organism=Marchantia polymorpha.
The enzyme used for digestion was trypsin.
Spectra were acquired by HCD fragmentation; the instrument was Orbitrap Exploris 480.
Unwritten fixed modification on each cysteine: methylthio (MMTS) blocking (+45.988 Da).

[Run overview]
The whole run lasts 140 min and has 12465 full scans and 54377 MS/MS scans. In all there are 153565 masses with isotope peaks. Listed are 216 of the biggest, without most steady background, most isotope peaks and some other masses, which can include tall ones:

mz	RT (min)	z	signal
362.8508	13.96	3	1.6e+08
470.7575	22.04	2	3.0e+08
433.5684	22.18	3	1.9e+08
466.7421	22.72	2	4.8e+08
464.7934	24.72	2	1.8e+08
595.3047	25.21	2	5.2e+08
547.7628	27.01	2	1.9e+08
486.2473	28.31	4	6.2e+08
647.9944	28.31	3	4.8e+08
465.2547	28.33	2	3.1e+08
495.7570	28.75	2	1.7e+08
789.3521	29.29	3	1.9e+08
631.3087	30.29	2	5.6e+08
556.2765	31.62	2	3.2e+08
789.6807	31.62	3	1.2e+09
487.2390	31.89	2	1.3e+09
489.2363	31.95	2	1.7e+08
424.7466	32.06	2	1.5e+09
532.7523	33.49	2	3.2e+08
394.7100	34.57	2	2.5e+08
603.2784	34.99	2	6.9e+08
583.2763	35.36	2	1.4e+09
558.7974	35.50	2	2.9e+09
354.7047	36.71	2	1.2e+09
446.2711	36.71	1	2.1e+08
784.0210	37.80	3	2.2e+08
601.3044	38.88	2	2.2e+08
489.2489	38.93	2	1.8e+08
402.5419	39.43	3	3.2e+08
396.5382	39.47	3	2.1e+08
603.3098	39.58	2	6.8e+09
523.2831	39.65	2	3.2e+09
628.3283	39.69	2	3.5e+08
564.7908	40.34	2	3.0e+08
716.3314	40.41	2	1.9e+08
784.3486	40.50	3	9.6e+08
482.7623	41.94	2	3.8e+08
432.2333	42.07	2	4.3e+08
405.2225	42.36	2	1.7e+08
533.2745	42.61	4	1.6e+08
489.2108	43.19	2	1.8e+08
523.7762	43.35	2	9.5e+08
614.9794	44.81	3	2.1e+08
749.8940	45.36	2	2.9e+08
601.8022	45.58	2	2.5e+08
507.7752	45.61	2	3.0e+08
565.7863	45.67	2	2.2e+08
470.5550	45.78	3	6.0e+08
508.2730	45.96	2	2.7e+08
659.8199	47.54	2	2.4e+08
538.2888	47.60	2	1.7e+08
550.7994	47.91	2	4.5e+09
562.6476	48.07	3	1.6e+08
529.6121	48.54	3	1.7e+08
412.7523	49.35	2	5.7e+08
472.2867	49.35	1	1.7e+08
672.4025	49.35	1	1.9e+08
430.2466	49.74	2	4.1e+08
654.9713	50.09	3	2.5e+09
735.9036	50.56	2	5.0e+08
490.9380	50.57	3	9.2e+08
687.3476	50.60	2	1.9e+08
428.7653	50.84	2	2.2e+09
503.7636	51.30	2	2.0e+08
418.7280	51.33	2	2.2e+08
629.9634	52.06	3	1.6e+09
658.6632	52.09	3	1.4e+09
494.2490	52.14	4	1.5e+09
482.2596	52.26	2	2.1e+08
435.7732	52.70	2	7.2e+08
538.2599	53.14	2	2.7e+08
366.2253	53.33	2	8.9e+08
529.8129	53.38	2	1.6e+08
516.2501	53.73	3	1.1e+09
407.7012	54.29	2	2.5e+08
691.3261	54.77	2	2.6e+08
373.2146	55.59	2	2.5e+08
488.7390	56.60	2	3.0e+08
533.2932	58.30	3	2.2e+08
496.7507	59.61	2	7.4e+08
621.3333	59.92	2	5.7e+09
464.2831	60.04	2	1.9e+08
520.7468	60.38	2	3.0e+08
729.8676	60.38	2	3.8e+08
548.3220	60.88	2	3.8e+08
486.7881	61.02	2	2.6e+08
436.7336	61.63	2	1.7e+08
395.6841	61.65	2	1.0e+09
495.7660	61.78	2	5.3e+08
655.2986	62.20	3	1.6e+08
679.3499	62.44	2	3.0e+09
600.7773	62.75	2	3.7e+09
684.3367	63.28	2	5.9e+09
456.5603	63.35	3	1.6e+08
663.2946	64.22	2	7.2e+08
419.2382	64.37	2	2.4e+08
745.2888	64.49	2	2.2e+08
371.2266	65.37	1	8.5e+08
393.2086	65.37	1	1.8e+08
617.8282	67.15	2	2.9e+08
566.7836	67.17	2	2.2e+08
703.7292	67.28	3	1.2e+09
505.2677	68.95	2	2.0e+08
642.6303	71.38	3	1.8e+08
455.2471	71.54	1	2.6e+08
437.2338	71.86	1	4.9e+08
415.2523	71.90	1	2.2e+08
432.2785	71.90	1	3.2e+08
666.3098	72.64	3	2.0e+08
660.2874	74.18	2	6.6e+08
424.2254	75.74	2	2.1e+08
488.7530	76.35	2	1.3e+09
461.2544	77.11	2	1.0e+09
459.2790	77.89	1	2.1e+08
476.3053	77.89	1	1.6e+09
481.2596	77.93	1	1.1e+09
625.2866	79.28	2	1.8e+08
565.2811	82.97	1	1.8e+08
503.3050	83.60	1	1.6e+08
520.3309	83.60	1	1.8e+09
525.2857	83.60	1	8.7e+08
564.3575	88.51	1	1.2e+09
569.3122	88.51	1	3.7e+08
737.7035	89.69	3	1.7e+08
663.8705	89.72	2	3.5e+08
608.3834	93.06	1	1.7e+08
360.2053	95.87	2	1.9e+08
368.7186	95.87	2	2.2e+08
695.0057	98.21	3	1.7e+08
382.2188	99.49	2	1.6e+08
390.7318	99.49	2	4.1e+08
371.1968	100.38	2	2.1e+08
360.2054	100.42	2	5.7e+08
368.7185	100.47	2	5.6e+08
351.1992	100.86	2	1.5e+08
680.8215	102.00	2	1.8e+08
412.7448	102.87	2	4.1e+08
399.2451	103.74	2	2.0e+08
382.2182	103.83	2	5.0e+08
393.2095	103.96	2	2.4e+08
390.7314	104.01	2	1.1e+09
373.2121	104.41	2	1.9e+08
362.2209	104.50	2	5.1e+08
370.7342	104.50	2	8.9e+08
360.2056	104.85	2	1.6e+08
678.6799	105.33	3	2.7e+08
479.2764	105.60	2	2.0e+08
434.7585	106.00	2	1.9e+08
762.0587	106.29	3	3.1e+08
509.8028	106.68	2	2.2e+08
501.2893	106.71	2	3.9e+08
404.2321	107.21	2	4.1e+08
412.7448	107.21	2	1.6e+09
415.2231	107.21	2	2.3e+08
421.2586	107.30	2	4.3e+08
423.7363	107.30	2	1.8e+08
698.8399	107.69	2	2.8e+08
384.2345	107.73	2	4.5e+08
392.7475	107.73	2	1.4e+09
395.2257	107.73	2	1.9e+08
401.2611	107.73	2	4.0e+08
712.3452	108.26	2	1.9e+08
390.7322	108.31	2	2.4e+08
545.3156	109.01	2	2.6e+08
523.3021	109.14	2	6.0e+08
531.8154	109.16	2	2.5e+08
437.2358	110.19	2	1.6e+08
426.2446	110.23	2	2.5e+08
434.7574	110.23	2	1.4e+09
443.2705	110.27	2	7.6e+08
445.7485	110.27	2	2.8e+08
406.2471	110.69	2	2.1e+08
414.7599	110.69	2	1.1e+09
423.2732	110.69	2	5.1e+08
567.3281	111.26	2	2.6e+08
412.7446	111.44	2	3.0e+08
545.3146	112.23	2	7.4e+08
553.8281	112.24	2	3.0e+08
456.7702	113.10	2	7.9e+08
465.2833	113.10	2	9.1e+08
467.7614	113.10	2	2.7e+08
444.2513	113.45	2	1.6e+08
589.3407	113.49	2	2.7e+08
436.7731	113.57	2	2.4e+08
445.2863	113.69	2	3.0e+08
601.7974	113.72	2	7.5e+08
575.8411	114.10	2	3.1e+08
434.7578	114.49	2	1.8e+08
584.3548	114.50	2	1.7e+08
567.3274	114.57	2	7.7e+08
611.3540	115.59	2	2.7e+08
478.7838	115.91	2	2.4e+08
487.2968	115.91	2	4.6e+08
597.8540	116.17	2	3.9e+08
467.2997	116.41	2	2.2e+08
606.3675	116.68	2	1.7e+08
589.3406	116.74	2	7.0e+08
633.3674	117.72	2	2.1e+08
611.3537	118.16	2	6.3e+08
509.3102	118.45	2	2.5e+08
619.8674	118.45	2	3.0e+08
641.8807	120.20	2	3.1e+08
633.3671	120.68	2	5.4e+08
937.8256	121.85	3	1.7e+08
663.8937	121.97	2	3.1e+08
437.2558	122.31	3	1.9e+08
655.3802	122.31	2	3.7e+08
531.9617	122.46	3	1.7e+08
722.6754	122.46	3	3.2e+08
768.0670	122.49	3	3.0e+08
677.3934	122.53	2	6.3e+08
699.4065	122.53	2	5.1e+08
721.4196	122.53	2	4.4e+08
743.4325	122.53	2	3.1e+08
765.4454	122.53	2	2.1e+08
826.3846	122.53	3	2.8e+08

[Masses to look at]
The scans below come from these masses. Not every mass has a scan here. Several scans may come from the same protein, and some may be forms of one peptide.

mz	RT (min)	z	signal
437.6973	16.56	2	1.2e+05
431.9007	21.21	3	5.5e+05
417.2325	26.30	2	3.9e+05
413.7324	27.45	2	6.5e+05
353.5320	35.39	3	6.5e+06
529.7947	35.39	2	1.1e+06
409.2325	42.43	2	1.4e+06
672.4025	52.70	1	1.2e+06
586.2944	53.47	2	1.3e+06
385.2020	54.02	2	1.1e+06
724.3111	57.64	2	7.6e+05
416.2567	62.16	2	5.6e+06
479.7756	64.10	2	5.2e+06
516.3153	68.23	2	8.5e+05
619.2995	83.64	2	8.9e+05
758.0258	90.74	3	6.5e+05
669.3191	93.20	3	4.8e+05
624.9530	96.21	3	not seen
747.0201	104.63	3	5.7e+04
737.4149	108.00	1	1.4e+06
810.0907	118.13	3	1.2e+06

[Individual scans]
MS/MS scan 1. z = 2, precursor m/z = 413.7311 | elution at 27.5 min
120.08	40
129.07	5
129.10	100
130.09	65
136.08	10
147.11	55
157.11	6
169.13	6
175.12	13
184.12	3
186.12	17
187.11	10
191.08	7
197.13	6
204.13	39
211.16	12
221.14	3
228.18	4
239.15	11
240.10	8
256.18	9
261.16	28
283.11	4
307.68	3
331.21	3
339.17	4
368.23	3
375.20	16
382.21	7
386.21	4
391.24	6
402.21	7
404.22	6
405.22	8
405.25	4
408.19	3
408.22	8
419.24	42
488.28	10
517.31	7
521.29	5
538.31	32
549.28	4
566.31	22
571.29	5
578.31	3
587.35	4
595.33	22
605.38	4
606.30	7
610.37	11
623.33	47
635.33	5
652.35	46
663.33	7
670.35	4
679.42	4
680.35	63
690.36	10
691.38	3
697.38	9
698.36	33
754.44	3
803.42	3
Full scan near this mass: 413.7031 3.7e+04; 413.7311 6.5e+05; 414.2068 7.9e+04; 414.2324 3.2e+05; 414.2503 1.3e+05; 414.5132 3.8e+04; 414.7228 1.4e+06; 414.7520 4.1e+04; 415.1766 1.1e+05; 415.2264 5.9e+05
Candidates: {"RVYFGGK": "99%"}
Protein: Ig-like domain-containing protein (MARPO_0023s0068, A0A2R6XCJ3)
Peaks accounted for: 120.08 -> immonium F, 129.10 -> y1-H2O, 130.09 -> y1-NH3, 136.08 -> immonium Y, 147.11 -> y1, 186.12 -> y2-H2O, 187.11 -> y2-NH3, 204.13 -> y2, 228.18 -> a2, 239.15 -> b2-NH3, 256.18 -> b2, 261.16 -> y3, 391.24 -> a3, 402.21 -> b3-NH3, 405.22 -> precursor-NH3++, 408.22 -> y4, 419.24 -> b3, 538.31 -> a4, 549.28 -> b4-NH3, 566.31 -> b4, 571.29 -> y5, 595.33 -> a5, 606.30 -> b5-NH3, 623.33 -> b5, 652.35 -> a6, 663.33 -> b6-NH3, 670.35 -> y6, 680.35 -> b6

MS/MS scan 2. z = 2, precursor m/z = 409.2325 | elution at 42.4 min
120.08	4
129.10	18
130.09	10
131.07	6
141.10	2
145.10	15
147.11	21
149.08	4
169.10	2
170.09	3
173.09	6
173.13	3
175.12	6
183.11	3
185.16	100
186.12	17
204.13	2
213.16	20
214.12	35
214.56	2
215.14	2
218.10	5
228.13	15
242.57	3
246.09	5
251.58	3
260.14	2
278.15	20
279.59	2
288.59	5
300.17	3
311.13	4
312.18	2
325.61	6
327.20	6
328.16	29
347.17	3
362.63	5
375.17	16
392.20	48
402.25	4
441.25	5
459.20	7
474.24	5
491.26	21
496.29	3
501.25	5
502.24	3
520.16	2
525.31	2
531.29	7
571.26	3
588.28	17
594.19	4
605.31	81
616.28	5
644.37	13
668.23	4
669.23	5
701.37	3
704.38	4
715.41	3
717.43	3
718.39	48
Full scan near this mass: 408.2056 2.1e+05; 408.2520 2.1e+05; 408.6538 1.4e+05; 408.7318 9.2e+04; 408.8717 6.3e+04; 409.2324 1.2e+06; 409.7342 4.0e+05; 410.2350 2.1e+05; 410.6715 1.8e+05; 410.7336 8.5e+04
Candidates: {"VLNVNMK": "99%"}
Protein: Ig-like domain-containing protein (MARPO_0023s0068, A0A2R6XCJ3)
Peaks accounted for: 129.10 -> y1-H2O, 130.09 -> y1-NH3, 147.11 -> y1, 185.16 -> a2, 186.12 -> int NV-CO, 213.16 -> b2, 214.12 -> int NV, 218.10 -> int NM-CO, 228.13 -> int LN, 246.09 -> int NM, 260.14 -> y2-H2O, 278.15 -> y2, 327.20 -> b3, 328.16 -> int NVN, 375.17 -> y3-NH3, 392.20 -> y3, 441.25 -> int LNVN, 459.20 -> int NVNM, 474.24 -> y4-NH3, 491.26 -> y4, 588.28 -> y5-NH3, 605.31 -> y5, 701.37 -> y6-NH3, 718.39 -> y6

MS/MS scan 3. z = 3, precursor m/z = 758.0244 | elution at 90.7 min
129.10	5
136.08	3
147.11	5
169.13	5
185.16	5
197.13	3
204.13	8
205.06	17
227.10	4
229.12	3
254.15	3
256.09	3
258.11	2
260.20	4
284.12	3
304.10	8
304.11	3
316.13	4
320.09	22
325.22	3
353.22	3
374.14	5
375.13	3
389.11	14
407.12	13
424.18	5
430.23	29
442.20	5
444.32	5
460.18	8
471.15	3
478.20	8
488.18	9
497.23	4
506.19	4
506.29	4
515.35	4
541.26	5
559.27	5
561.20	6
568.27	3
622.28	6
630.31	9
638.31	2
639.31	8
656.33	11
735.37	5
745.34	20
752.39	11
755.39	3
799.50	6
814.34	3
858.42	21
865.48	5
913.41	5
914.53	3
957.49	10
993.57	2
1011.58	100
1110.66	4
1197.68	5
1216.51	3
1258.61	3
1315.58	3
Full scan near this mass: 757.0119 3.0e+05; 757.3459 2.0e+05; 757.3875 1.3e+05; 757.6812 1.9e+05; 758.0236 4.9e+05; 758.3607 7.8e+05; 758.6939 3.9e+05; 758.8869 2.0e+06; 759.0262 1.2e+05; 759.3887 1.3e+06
Candidates: {"DGMAGEPVGVTSDVVIDAEPEGK": "99%"}
Protein: Ig-like domain-containing protein (MARPO_0023s0068, A0A2R6XCJ3)
Peaks accounted for: 129.10 -> y1-H2O, 147.11 -> y1, 204.13 -> y2, 254.15 -> int PVG, 258.11 -> int AGE, 284.12 -> int GEP, 304.10 -> b3, 304.11 -> int TSD, 353.22 -> int PVGV, 375.13 -> b4, 430.23 -> y4, 541.26 -> y5-H2O, 559.27 -> y5, 561.20 -> b6, 630.31 -> y6, 745.34 -> y7, 814.34 -> b9, 858.42 -> y8, 913.41 -> b10, 957.49 -> y9, 1216.51 -> b13, 1258.61 -> y12, 1315.58 -> b14

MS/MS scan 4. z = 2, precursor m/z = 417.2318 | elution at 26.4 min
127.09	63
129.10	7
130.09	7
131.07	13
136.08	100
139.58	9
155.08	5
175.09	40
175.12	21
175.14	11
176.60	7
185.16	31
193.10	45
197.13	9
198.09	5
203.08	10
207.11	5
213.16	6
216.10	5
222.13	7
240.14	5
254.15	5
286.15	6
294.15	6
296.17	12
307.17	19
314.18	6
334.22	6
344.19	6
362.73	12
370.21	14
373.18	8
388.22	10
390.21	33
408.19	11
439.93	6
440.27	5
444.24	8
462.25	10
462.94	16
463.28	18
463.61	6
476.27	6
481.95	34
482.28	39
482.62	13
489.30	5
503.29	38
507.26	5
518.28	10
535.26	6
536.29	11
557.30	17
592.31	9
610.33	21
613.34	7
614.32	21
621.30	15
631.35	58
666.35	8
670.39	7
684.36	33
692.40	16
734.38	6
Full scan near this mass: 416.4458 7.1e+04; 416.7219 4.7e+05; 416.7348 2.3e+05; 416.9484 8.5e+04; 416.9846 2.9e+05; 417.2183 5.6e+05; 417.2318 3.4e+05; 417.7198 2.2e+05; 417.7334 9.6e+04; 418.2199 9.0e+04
Relative to scan 2, this peptide measures about 16.00 Da heavier. The peaks in common include that scan's b2. Moved by the same mass: that scan's y2 to 294.15, y3 to 408.19, y4 to 507.26, y5 to 621.30, y6 to 734.38.
Candidates: {"VLNVNM[Oxidation]K": "90%"}
Protein: Ig-like domain-containing protein (MARPO_0023s0068, A0A2R6XCJ3)
Peaks accounted for: 129.10 -> y1-H2O, 130.09 -> y1-NH3, 185.16 -> a2, 213.16 -> b2, 294.15 -> y2, 344.19 -> y3-CH4SO, 408.19 -> y3, 507.26 -> y4, 557.30 -> y5-CH4SO, 621.30 -> y5, 670.39 -> y6-CH4SO, 734.38 -> y6

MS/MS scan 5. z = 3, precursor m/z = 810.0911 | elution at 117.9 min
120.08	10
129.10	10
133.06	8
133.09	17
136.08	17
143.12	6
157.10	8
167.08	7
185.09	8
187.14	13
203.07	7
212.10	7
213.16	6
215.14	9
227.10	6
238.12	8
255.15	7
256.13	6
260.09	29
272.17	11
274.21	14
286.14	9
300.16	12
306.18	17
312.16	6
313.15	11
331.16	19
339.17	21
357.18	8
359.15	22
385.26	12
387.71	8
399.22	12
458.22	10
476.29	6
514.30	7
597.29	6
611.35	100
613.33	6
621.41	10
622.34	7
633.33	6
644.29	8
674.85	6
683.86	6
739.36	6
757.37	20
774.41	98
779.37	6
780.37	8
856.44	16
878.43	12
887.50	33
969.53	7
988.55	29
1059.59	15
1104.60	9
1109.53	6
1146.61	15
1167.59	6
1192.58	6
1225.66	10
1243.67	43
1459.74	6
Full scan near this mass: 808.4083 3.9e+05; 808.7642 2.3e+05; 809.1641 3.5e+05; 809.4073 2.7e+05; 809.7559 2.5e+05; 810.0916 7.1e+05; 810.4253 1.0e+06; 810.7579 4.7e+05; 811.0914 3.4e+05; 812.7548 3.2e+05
Candidates: {"SDGVVGELVLSEPSATIYPELPR": "99%"}
Protein: Ig-like domain-containing protein (MARPO_0023s0068, A0A2R6XCJ3)
Peaks accounted for: 129.10 -> int GV-CO, 136.08 -> immonium Y, 157.10 -> int GV, 167.08 -> int PS-H2O, 185.09 -> int PS, 187.14 -> int TI-CO, 203.07 -> b2, 213.16 -> int LV, 215.14 -> int TI, 227.10 -> int EP, 238.12 -> int PSA-H2O, 255.15 -> y2-NH3, 256.13 -> int PSA, 260.09 -> b3, 272.17 -> y2, 286.14 -> int VGE, 300.16 -> int GEL, 306.18 -> y5++, 331.16 -> a4, 357.18 -> int PSAT, 359.15 -> b4, 385.26 -> y3, 387.71 -> y6++, 399.22 -> int VGEL, 458.22 -> b5, 514.30 -> y4, 611.35 -> y5, 613.33 -> y11-H2O++, 622.34 -> y11++, 644.29 -> b7, 739.36 -> b8-H2O, 757.37 -> b8, 774.41 -> y6, 856.44 -> b9, 887.50 -> y7, 969.53 -> b10, 988.55 -> y8, 1059.59 -> y9, 1104.60 -> y21-H2O++, 1146.61 -> y10, 1167.59 -> b12-H2O, 1225.66 -> y11-H2O, 1243.67 -> y11, 1459.74 -> y13

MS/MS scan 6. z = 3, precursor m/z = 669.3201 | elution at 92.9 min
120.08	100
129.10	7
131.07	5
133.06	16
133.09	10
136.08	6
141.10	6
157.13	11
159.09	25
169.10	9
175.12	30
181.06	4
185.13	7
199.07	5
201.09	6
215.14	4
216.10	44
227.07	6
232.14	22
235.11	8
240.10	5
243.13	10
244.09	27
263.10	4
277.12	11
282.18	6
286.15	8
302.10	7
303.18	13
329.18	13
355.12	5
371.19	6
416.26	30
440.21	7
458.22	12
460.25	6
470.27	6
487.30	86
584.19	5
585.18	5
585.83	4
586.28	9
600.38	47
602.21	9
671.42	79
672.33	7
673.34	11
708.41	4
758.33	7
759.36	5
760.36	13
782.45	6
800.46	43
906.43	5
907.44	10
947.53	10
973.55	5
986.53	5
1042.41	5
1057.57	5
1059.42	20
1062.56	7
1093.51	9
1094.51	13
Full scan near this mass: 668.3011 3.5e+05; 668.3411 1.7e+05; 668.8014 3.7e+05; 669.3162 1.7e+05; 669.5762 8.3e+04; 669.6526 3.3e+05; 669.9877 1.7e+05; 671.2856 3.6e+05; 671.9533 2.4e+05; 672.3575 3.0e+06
Candidates: {"SQLEQGDADDFEAIALQR": "99%"}
Protein: Ig-like domain-containing protein (MARPO_0023s0068, A0A2R6XCJ3)
Peaks accounted for: 120.08 -> immonium F, 157.13 -> int AI-CO, 175.12 -> y1, 185.13 -> int AI, 199.07 -> b2-NH3, 201.09 -> int EA, 215.14 -> int LE-CO, 216.10 -> b2, 235.11 -> int DF-CO, 243.13 -> int LE, 244.09 -> int GDA, 263.10 -> int DF, 277.12 -> int FE, 286.15 -> y2-NH3, 302.10 -> int DAD, 303.18 -> y2, 329.18 -> b3, 371.19 -> int QLE, 416.26 -> y3, 440.21 -> b4-H2O, 458.22 -> b4, 470.27 -> y4-NH3, 487.30 -> y4, 586.28 -> b5, 600.38 -> y5, 671.42 -> y6, 758.33 -> b7, 782.45 -> y7-H2O, 800.46 -> y7, 947.53 -> y8, 1059.42 -> b10, 1062.56 -> y9

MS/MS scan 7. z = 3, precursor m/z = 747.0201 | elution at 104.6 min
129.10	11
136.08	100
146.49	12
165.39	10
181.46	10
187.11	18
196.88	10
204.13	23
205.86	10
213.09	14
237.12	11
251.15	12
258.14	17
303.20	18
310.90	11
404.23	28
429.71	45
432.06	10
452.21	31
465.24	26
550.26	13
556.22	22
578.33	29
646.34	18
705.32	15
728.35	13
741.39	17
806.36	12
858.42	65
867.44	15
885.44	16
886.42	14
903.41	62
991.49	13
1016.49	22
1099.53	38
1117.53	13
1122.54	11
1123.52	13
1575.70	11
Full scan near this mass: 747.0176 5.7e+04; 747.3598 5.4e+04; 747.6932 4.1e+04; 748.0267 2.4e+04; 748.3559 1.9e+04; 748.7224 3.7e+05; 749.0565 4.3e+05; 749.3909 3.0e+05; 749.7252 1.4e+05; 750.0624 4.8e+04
Candidates: {"DVIHLYSGMTYTPDLDDVGK": "99%"}
Protein: Ig-like domain-containing protein (MARPO_0023s0068, A0A2R6XCJ3)
Peaks accounted for: 129.10 -> y1-H2O, 136.08 -> immonium Y, 187.11 -> a2, 204.13 -> y2, 213.09 -> int PD, 251.15 -> int IH, 303.20 -> y3, 429.71 -> y8++, 465.24 -> b4, 550.26 -> b10-H2O++, 556.22 -> int PDLDD, 578.33 -> b5, 646.34 -> y6, 741.39 -> b6, 858.42 -> y8, 867.44 -> b8-H2O, 885.44 -> b8, 1016.49 -> b9, 1099.53 -> b10-H2O, 1117.53 -> b10, 1122.54 -> y10

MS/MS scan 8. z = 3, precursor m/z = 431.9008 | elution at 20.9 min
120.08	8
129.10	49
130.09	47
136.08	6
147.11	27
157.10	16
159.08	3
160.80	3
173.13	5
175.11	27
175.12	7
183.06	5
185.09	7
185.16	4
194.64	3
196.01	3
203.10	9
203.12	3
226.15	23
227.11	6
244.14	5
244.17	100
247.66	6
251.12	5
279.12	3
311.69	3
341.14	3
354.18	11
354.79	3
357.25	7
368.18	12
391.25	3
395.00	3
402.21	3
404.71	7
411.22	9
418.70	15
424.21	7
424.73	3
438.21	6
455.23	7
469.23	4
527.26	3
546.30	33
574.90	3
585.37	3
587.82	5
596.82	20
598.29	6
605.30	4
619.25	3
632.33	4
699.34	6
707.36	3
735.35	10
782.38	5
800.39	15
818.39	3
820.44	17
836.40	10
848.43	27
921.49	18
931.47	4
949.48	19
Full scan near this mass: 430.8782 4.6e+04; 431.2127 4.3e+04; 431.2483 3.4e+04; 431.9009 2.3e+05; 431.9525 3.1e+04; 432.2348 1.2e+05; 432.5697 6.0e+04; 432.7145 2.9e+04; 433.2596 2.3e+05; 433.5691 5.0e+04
Candidates: {"TTSRPEGAHLPK": "99%"}
Protein: Ig-like domain-containing protein (MARPO_0023s0068, A0A2R6XCJ3)
Peaks accounted for: 129.10 -> y1-H2O, 130.09 -> y1-NH3, 147.11 -> y1, 175.11 -> a2, 185.09 -> b2-H2O, 203.10 -> b2, 226.15 -> y2-H2O, 244.14 -> int SR, 244.17 -> y2, 247.66 -> y4++, 311.69 -> y6++, 357.25 -> y3, 424.73 -> y8++, 469.23 -> b9++, 546.30 -> y10++, 587.82 -> y11-H2O++, 596.82 -> y11++, 605.30 -> int PEGAHL, 782.38 -> b8-H2O, 800.39 -> b8

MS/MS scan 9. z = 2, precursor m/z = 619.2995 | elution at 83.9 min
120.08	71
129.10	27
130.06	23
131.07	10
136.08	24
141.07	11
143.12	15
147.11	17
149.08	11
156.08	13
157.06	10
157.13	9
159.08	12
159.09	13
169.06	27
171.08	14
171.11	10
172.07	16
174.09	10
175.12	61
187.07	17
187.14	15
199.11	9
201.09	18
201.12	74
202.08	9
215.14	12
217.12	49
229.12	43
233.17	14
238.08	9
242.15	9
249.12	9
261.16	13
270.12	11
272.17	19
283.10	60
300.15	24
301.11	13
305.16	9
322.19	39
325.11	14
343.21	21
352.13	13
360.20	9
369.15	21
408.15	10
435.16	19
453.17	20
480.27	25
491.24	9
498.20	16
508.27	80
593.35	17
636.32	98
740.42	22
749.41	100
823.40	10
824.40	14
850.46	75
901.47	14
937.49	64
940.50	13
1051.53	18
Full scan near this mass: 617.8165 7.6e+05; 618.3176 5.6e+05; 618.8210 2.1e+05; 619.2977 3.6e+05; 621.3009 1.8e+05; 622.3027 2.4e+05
Candidates: {"EGNSTLQWFR": "99%"}
Protein: Ig-like domain-containing protein (MARPO_0023s0068, A0A2R6XCJ3)
Peaks accounted for: 120.08 -> immonium F, 159.08 -> a2, 159.09 -> immonium W, 169.06 -> b2-H2O, 172.07 -> int GN, 174.09 -> int NS-CO, 175.12 -> y1, 187.07 -> b2, 187.14 -> int TL-CO, 202.08 -> int NS, 215.14 -> int TL, 242.15 -> int LQ, 283.10 -> b3-H2O, 301.11 -> b3, 305.16 -> y2-NH3, 322.19 -> y2, 491.24 -> y3-NH3, 508.27 -> y3, 636.32 -> y4, 749.41 -> y5, 850.46 -> y6, 937.49 -> y7, 1051.53 -> y8

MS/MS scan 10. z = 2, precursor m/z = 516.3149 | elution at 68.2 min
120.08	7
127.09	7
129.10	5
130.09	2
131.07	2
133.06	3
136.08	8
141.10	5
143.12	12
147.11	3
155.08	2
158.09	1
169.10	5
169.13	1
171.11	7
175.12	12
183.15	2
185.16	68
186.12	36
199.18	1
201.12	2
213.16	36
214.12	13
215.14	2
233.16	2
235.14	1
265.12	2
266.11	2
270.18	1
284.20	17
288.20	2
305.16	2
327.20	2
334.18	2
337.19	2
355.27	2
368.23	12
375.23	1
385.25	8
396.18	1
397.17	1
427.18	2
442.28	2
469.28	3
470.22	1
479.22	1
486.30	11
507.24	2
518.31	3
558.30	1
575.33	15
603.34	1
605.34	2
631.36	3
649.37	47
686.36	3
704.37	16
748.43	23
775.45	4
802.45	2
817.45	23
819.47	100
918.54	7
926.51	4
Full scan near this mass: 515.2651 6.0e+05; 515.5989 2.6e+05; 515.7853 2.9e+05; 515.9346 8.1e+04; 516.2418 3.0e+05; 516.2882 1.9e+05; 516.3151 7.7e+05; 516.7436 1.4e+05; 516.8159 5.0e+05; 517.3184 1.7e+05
Candidates: {"LVAVYTPIR": "99%"}
Protein: Ig-like domain-containing protein (MARPO_0023s0068, A0A2R6XCJ3)
Peaks accounted for: 136.08 -> immonium Y, 143.12 -> int VA-CO, 158.09 -> y1-NH3, 171.11 -> int VA, 175.12 -> y1, 185.16 -> a2, 213.16 -> b2, 235.14 -> y4-NH3++, 265.12 -> int YT, 270.18 -> int VAV, 284.20 -> b3, 288.20 -> y2, 334.18 -> int AVY, 368.23 -> y3-NH3, 385.25 -> y3, 469.28 -> y4-NH3, 486.30 -> y4, 631.36 -> y5-H2O, 649.37 -> y5, 748.43 -> y6, 802.45 -> y7-NH3, 819.47 -> y7, 918.54 -> y8

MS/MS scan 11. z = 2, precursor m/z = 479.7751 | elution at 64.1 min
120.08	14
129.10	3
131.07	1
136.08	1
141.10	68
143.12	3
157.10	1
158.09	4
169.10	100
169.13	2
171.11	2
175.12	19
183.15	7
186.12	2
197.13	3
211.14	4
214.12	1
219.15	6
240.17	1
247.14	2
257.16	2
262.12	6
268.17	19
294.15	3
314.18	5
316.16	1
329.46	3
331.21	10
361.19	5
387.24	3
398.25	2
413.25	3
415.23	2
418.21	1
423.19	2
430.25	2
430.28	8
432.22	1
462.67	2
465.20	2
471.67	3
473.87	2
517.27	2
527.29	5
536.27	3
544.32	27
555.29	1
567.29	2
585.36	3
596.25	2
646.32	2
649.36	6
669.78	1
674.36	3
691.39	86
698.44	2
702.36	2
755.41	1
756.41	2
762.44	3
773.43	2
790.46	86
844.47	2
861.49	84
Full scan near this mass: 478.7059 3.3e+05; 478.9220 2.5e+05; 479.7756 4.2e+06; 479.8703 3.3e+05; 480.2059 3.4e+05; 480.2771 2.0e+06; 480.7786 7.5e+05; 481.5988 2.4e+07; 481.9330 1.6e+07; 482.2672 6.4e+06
Candidates: {"PAVFNVGVR": "99%"}
Protein: Ig-like domain-containing protein (MARPO_0023s0068, A0A2R6XCJ3)
Peaks accounted for: 120.08 -> immonium F, 129.10 -> int VG-CO, 141.10 -> a2, 143.12 -> int AV-CO, 157.10 -> int VG, 158.09 -> y1-NH3, 169.10 -> b2, 171.11 -> int AV, 175.12 -> y1, 186.12 -> int NV-CO, 214.12 -> int NV, 219.15 -> int VF-CO, 240.17 -> a3, 247.14 -> int VF, 257.16 -> y2-NH3, 262.12 -> int FN, 268.17 -> b3, 314.18 -> y3-NH3, 331.21 -> y3, 361.19 -> int VFN, 387.24 -> a4, 413.25 -> y4-NH3, 415.23 -> b4, 418.21 -> int FNVG, 430.28 -> y4, 432.22 -> int AVFN, 527.29 -> y5-NH3, 544.32 -> y5, 674.36 -> y6-NH3, 691.39 -> y6, 773.43 -> y7-NH3, 790.46 -> y7, 844.47 -> y8-NH3, 861.49 -> y8

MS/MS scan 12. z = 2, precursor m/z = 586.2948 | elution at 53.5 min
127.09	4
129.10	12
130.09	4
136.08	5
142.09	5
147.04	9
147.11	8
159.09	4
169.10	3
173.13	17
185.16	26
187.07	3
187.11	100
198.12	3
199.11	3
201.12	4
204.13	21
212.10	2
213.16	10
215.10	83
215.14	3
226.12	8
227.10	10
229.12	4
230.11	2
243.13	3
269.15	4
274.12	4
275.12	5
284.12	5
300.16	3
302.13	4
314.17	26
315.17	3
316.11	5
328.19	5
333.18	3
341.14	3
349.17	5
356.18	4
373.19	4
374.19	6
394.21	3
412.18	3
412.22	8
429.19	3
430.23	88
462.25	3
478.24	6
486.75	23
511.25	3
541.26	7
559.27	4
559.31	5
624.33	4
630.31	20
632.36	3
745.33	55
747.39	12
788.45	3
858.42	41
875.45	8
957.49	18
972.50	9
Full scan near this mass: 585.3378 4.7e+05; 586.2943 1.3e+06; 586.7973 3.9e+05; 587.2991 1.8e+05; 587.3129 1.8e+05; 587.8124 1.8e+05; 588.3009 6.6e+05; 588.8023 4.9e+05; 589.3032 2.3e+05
Against scan 3, this peptide measures about 1100.48 Da lighter. Shared peaks include scan 3's y1, y2, y4, y5, y6, y7, y8 and y9. Shifted by that mass: scan 3's b14 to 215.10 (b2 here).
Candidates: {"DVVIDAEPEGK": "99%"}
Protein: Ig-like domain-containing protein (MARPO_0023s0068, A0A2R6XCJ3)
Peaks accounted for: 129.10 -> y1-H2O, 130.09 -> y1-NH3, 147.11 -> y1, 185.16 -> int VI-CO, 187.07 -> int DA, 187.11 -> a2, 199.11 -> int EP-CO, 201.12 -> int ID-CO, 204.13 -> y2, 213.16 -> int VI, 215.10 -> b2, 227.10 -> int EP, 229.12 -> int ID, 284.12 -> int PEG, 300.16 -> int IDA, 314.17 -> b3, 315.17 -> y3-H2O, 316.11 -> int DAE, 328.19 -> int VID, 333.18 -> y3, 412.22 -> y4-H2O, 429.19 -> int IDAE, 430.23 -> y4, 541.26 -> y5-H2O, 559.27 -> y5, 630.31 -> y6, 745.33 -> y7, 858.42 -> y8, 957.49 -> y9

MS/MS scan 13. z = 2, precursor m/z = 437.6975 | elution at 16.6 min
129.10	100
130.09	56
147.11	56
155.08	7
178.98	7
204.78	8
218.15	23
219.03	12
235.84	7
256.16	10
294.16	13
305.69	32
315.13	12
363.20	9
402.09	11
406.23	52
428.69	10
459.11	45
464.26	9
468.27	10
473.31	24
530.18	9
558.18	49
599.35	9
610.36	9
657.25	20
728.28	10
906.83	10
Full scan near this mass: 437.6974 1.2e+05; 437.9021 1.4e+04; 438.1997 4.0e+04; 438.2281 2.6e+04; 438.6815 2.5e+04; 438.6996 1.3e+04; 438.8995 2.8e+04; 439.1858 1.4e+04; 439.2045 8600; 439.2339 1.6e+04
Candidates: not identified

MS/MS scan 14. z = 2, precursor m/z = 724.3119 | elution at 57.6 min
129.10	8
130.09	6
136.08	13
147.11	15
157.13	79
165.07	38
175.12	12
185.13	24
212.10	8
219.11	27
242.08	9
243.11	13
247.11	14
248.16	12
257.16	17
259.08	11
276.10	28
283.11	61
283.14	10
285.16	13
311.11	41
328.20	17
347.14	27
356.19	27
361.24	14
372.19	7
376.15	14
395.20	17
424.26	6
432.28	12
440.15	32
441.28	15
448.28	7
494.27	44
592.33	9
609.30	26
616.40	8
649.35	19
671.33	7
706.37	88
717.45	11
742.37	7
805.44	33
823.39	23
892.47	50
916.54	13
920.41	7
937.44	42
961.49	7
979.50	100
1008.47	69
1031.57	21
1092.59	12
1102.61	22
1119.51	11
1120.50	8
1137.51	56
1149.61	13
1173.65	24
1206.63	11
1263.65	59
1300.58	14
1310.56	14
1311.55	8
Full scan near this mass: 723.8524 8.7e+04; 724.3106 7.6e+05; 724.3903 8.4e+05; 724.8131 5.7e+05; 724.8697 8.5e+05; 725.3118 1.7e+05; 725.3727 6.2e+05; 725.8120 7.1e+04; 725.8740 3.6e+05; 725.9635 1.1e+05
Candidates: {"M[Oxidation]YEANVDDVGYR": "99%"}
Protein: Ig-like domain-containing protein (MARPO_0023s0068, A0A2R6XCJ3)
Peaks accounted for: 136.08 -> immonium Y, 175.12 -> y1, 247.11 -> b2-CH4SO, 283.11 -> a2, 285.16 -> int ANV, 311.11 -> b2, 376.15 -> b3-CH4SO, 395.20 -> y3, 440.15 -> b3, 494.27 -> y4, 609.30 -> y5, 823.39 -> y7, 920.41 -> y8-NH3, 937.44 -> y8, 1008.47 -> y9, 1119.51 -> y10-H2O, 1120.50 -> y10-NH3, 1137.51 -> y10, 1300.58 -> y11
Looks chimeric with: M[Oxidation]QAADAQTALAITK (2+), giving 147.11 -> y1, 248.16 -> y2, 276.10 -> b2, 347.14 -> b3, 361.24 -> y3, 432.28 -> y4, 616.40 -> y6, 717.45 -> y7, 916.54 -> y9, 1031.57 -> y10, 1102.61 -> y11, 1173.65 -> y12

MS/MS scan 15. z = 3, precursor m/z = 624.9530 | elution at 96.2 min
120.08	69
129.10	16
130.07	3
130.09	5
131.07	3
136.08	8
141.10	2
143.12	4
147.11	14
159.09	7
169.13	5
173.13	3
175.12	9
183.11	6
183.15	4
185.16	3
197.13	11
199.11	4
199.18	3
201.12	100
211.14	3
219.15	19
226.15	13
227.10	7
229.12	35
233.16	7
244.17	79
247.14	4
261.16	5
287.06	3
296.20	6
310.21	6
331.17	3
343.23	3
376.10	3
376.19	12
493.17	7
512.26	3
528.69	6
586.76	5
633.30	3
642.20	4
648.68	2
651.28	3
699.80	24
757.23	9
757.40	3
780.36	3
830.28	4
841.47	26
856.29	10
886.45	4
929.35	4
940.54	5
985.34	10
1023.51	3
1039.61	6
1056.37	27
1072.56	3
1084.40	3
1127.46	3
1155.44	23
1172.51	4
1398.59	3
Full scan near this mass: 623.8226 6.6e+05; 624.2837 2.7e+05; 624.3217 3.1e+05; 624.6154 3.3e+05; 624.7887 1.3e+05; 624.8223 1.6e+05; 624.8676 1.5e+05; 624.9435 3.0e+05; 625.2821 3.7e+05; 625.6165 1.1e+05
Candidates: {"DLFVPECHEDVEAVPK": "99%"}
Protein: Ig-like domain-containing protein (MARPO_0023s0068, A0A2R6XCJ3)
Peaks accounted for: 120.08 -> immonium F, 129.10 -> y1-H2O, 130.09 -> y1-NH3, 147.11 -> y1, 169.13 -> int VP-CO, 197.13 -> int VP, 199.11 -> int PE-CO, 201.12 -> a2, 219.15 -> int FV-CO, 226.15 -> y2-H2O, 227.10 -> int PE, 229.12 -> b2, 233.16 -> int LF-CO, 244.17 -> y2, 247.14 -> int FV, 261.16 -> int LF, 287.06 -> int CH, 343.23 -> y3, 376.10 -> int PEC, 376.19 -> b3, 512.26 -> y9++, 586.76 -> y10++, 642.20 -> int PECHE, 651.28 -> y11++, 699.80 -> y12++, 757.23 -> int PECHED, 757.40 -> y7, 886.45 -> y8, 1023.51 -> y9, 1172.51 -> y10, 1398.59 -> y12

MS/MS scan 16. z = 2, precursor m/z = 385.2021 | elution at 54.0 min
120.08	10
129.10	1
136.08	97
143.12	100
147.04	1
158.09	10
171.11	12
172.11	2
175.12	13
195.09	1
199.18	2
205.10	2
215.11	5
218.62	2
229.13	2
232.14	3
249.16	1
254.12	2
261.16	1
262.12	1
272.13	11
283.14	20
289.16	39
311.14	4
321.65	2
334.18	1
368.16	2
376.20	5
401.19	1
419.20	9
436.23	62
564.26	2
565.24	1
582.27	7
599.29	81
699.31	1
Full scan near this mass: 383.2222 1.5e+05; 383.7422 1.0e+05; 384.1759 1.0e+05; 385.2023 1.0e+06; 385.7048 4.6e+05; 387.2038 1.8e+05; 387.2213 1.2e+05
Candidates: {"GIYFGGR": "90%"}
Protein: Ig-like domain-containing protein (MARPO_0023s0068, A0A2R6XCJ3)
Peaks accounted for: 120.08 -> immonium F, 136.08 -> immonium Y, 143.12 -> a2, 158.09 -> y1-NH3, 171.11 -> b2, 175.12 -> y1, 205.10 -> int FG, 215.11 -> y2-NH3, 218.62 -> y4++, 232.14 -> y2, 262.12 -> int FGG, 272.13 -> y3-NH3, 283.14 -> int YF-CO, 289.16 -> y3, 311.14 -> int YF, 334.18 -> b3, 368.16 -> int YFG, 376.20 -> precursor-H2O++, 419.20 -> y4-NH3, 436.23 -> y4, 582.27 -> y5-NH3, 599.29 -> y5

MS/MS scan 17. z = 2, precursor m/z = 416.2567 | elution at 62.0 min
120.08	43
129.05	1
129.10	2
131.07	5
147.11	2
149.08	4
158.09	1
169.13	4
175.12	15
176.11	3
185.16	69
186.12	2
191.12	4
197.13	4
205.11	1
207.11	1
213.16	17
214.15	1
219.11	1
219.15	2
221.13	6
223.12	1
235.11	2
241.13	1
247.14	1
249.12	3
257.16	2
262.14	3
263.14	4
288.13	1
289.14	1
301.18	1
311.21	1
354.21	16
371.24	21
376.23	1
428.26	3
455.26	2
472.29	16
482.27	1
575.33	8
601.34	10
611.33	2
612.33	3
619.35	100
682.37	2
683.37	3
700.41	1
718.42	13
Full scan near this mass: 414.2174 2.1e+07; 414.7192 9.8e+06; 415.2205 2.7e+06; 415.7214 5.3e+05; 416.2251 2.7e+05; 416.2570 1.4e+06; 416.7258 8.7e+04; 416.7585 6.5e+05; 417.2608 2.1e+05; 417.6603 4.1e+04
Candidates: {"LVFTPVR": "99%"}
Protein: Ig-like domain-containing protein (MARPO_0023s0068, A0A2R6XCJ3)
Peaks accounted for: 120.08 -> immonium F, 158.09 -> y1-NH3, 169.13 -> int PV-CO, 175.12 -> y1, 185.16 -> a2, 197.13 -> int PV, 213.16 -> b2, 219.15 -> int VF-CO, 221.13 -> int FT-CO, 247.14 -> int VF, 249.12 -> int FT, 257.16 -> y2-NH3, 301.18 -> y5-H2O++, 354.21 -> y3-NH3, 371.24 -> y3, 455.26 -> y4-NH3, 472.29 -> y4, 601.34 -> y5-H2O, 619.35 -> y5, 700.41 -> y6-H2O, 718.42 -> y6

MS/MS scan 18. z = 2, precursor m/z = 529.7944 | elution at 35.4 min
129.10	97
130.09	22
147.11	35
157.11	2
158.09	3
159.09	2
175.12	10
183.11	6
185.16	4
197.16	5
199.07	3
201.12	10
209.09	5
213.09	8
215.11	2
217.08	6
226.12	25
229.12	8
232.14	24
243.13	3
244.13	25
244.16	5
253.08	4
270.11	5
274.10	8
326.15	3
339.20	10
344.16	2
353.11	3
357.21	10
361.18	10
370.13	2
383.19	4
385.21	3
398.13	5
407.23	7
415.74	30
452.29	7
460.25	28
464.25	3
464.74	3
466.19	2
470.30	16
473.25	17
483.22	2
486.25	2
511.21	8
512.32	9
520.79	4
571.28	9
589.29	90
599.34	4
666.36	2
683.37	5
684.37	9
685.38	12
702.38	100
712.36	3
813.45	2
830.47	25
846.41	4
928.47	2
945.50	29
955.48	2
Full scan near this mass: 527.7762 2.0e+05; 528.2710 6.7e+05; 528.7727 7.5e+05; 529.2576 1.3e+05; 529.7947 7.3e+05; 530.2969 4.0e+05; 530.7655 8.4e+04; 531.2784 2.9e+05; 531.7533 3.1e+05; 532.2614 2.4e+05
Candidates: {"IDKLEVEGR": "99%"}
Protein: Ig-like domain-containing protein (MARPO_0023s0068, A0A2R6XCJ3)
Peaks accounted for: 157.11 -> y1-H2O, 158.09 -> y1-NH3, 175.12 -> y1, 201.12 -> a2, 215.11 -> y2-NH3, 229.12 -> b2, 232.14 -> y2, 243.13 -> int LE, 244.13 -> int DK, 339.20 -> b3-H2O, 344.16 -> y3-NH3, 357.21 -> b3, 361.18 -> y3, 407.23 -> y7-NH3++, 415.74 -> y7++, 452.29 -> b4-H2O, 460.25 -> y4, 464.25 -> y8-H2O++, 464.74 -> y8-NH3++, 470.30 -> b4, 473.25 -> y8++, 486.25 -> int DKLE, 520.79 -> precursor-H2O++, 571.28 -> y5-H2O, 589.29 -> y5, 599.34 -> b5, 702.38 -> y6, 813.45 -> y7-NH3, 830.47 -> y7, 928.47 -> y8-NH3, 945.50 -> y8

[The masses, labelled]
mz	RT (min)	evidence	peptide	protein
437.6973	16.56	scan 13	unassigned	-
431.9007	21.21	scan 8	TTSRPEGAHLPK	Ig-like domain-containing protein (A0A2R6XCJ3)
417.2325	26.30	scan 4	VLNVNM[Oxidation]K	Ig-like domain-containing protein (A0A2R6XCJ3)
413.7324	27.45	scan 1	RVYFGGK	Ig-like domain-containing protein (A0A2R6XCJ3)
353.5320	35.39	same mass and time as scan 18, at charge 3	IDKLEVEGR	Ig-like domain-containing protein (A0A2R6XCJ3)
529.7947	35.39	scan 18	IDKLEVEGR	Ig-like domain-containing protein (A0A2R6XCJ3)
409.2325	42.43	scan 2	VLNVNMK	Ig-like domain-containing protein (A0A2R6XCJ3)
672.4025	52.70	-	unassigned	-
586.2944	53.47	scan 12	DVVIDAEPEGK	Ig-like domain-containing protein (A0A2R6XCJ3)
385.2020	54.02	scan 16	GIYFGGR	Ig-like domain-containing protein (A0A2R6XCJ3)
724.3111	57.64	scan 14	M[Oxidation]YEANVDDVGYR	Ig-like domain-containing protein (A0A2R6XCJ3)
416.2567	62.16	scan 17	LVFTPVR	Ig-like domain-containing protein (A0A2R6XCJ3)
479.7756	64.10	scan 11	PAVFNVGVR	Ig-like domain-containing protein (A0A2R6XCJ3)
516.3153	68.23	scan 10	LVAVYTPIR	Ig-like domain-containing protein (A0A2R6XCJ3)
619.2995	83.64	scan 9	EGNSTLQWFR	Ig-like domain-containing protein (A0A2R6XCJ3)
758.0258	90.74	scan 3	DGMAGEPVGVTSDVVIDAEPEGK	Ig-like domain-containing protein (A0A2R6XCJ3)
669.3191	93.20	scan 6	SQLEQGDADDFEAIALQR	Ig-like domain-containing protein (A0A2R6XCJ3)
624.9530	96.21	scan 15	DLFVPECHEDVEAVPK	Ig-like domain-containing protein (A0A2R6XCJ3)
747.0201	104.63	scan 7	DVIHLYSGMTYTPDLDDVGK	Ig-like domain-containing protein (A0A2R6XCJ3)
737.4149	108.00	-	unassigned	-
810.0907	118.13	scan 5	SDGVVGELVLSEPSATIYPELPR	Ig-like domain-containing protein (A0A2R6XCJ3)

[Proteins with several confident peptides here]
- Scans 1, 2, 3, 4, 5, 6, 7, 8, 9, 10, 11, 12, 14, 15, 16, 17 and 18: 16 peptides of Ig-like domain-containing protein (MARPO_0023s0068, A0A2R6XCJ3). These scans cover residues 1329-1335, 1337-1382, 1393-1424, 1456-1464, 1529-1551, 1597-1614, 1660-1668, 1679-1695, 1713-1733 and 1796-1802 of its 1885 residues.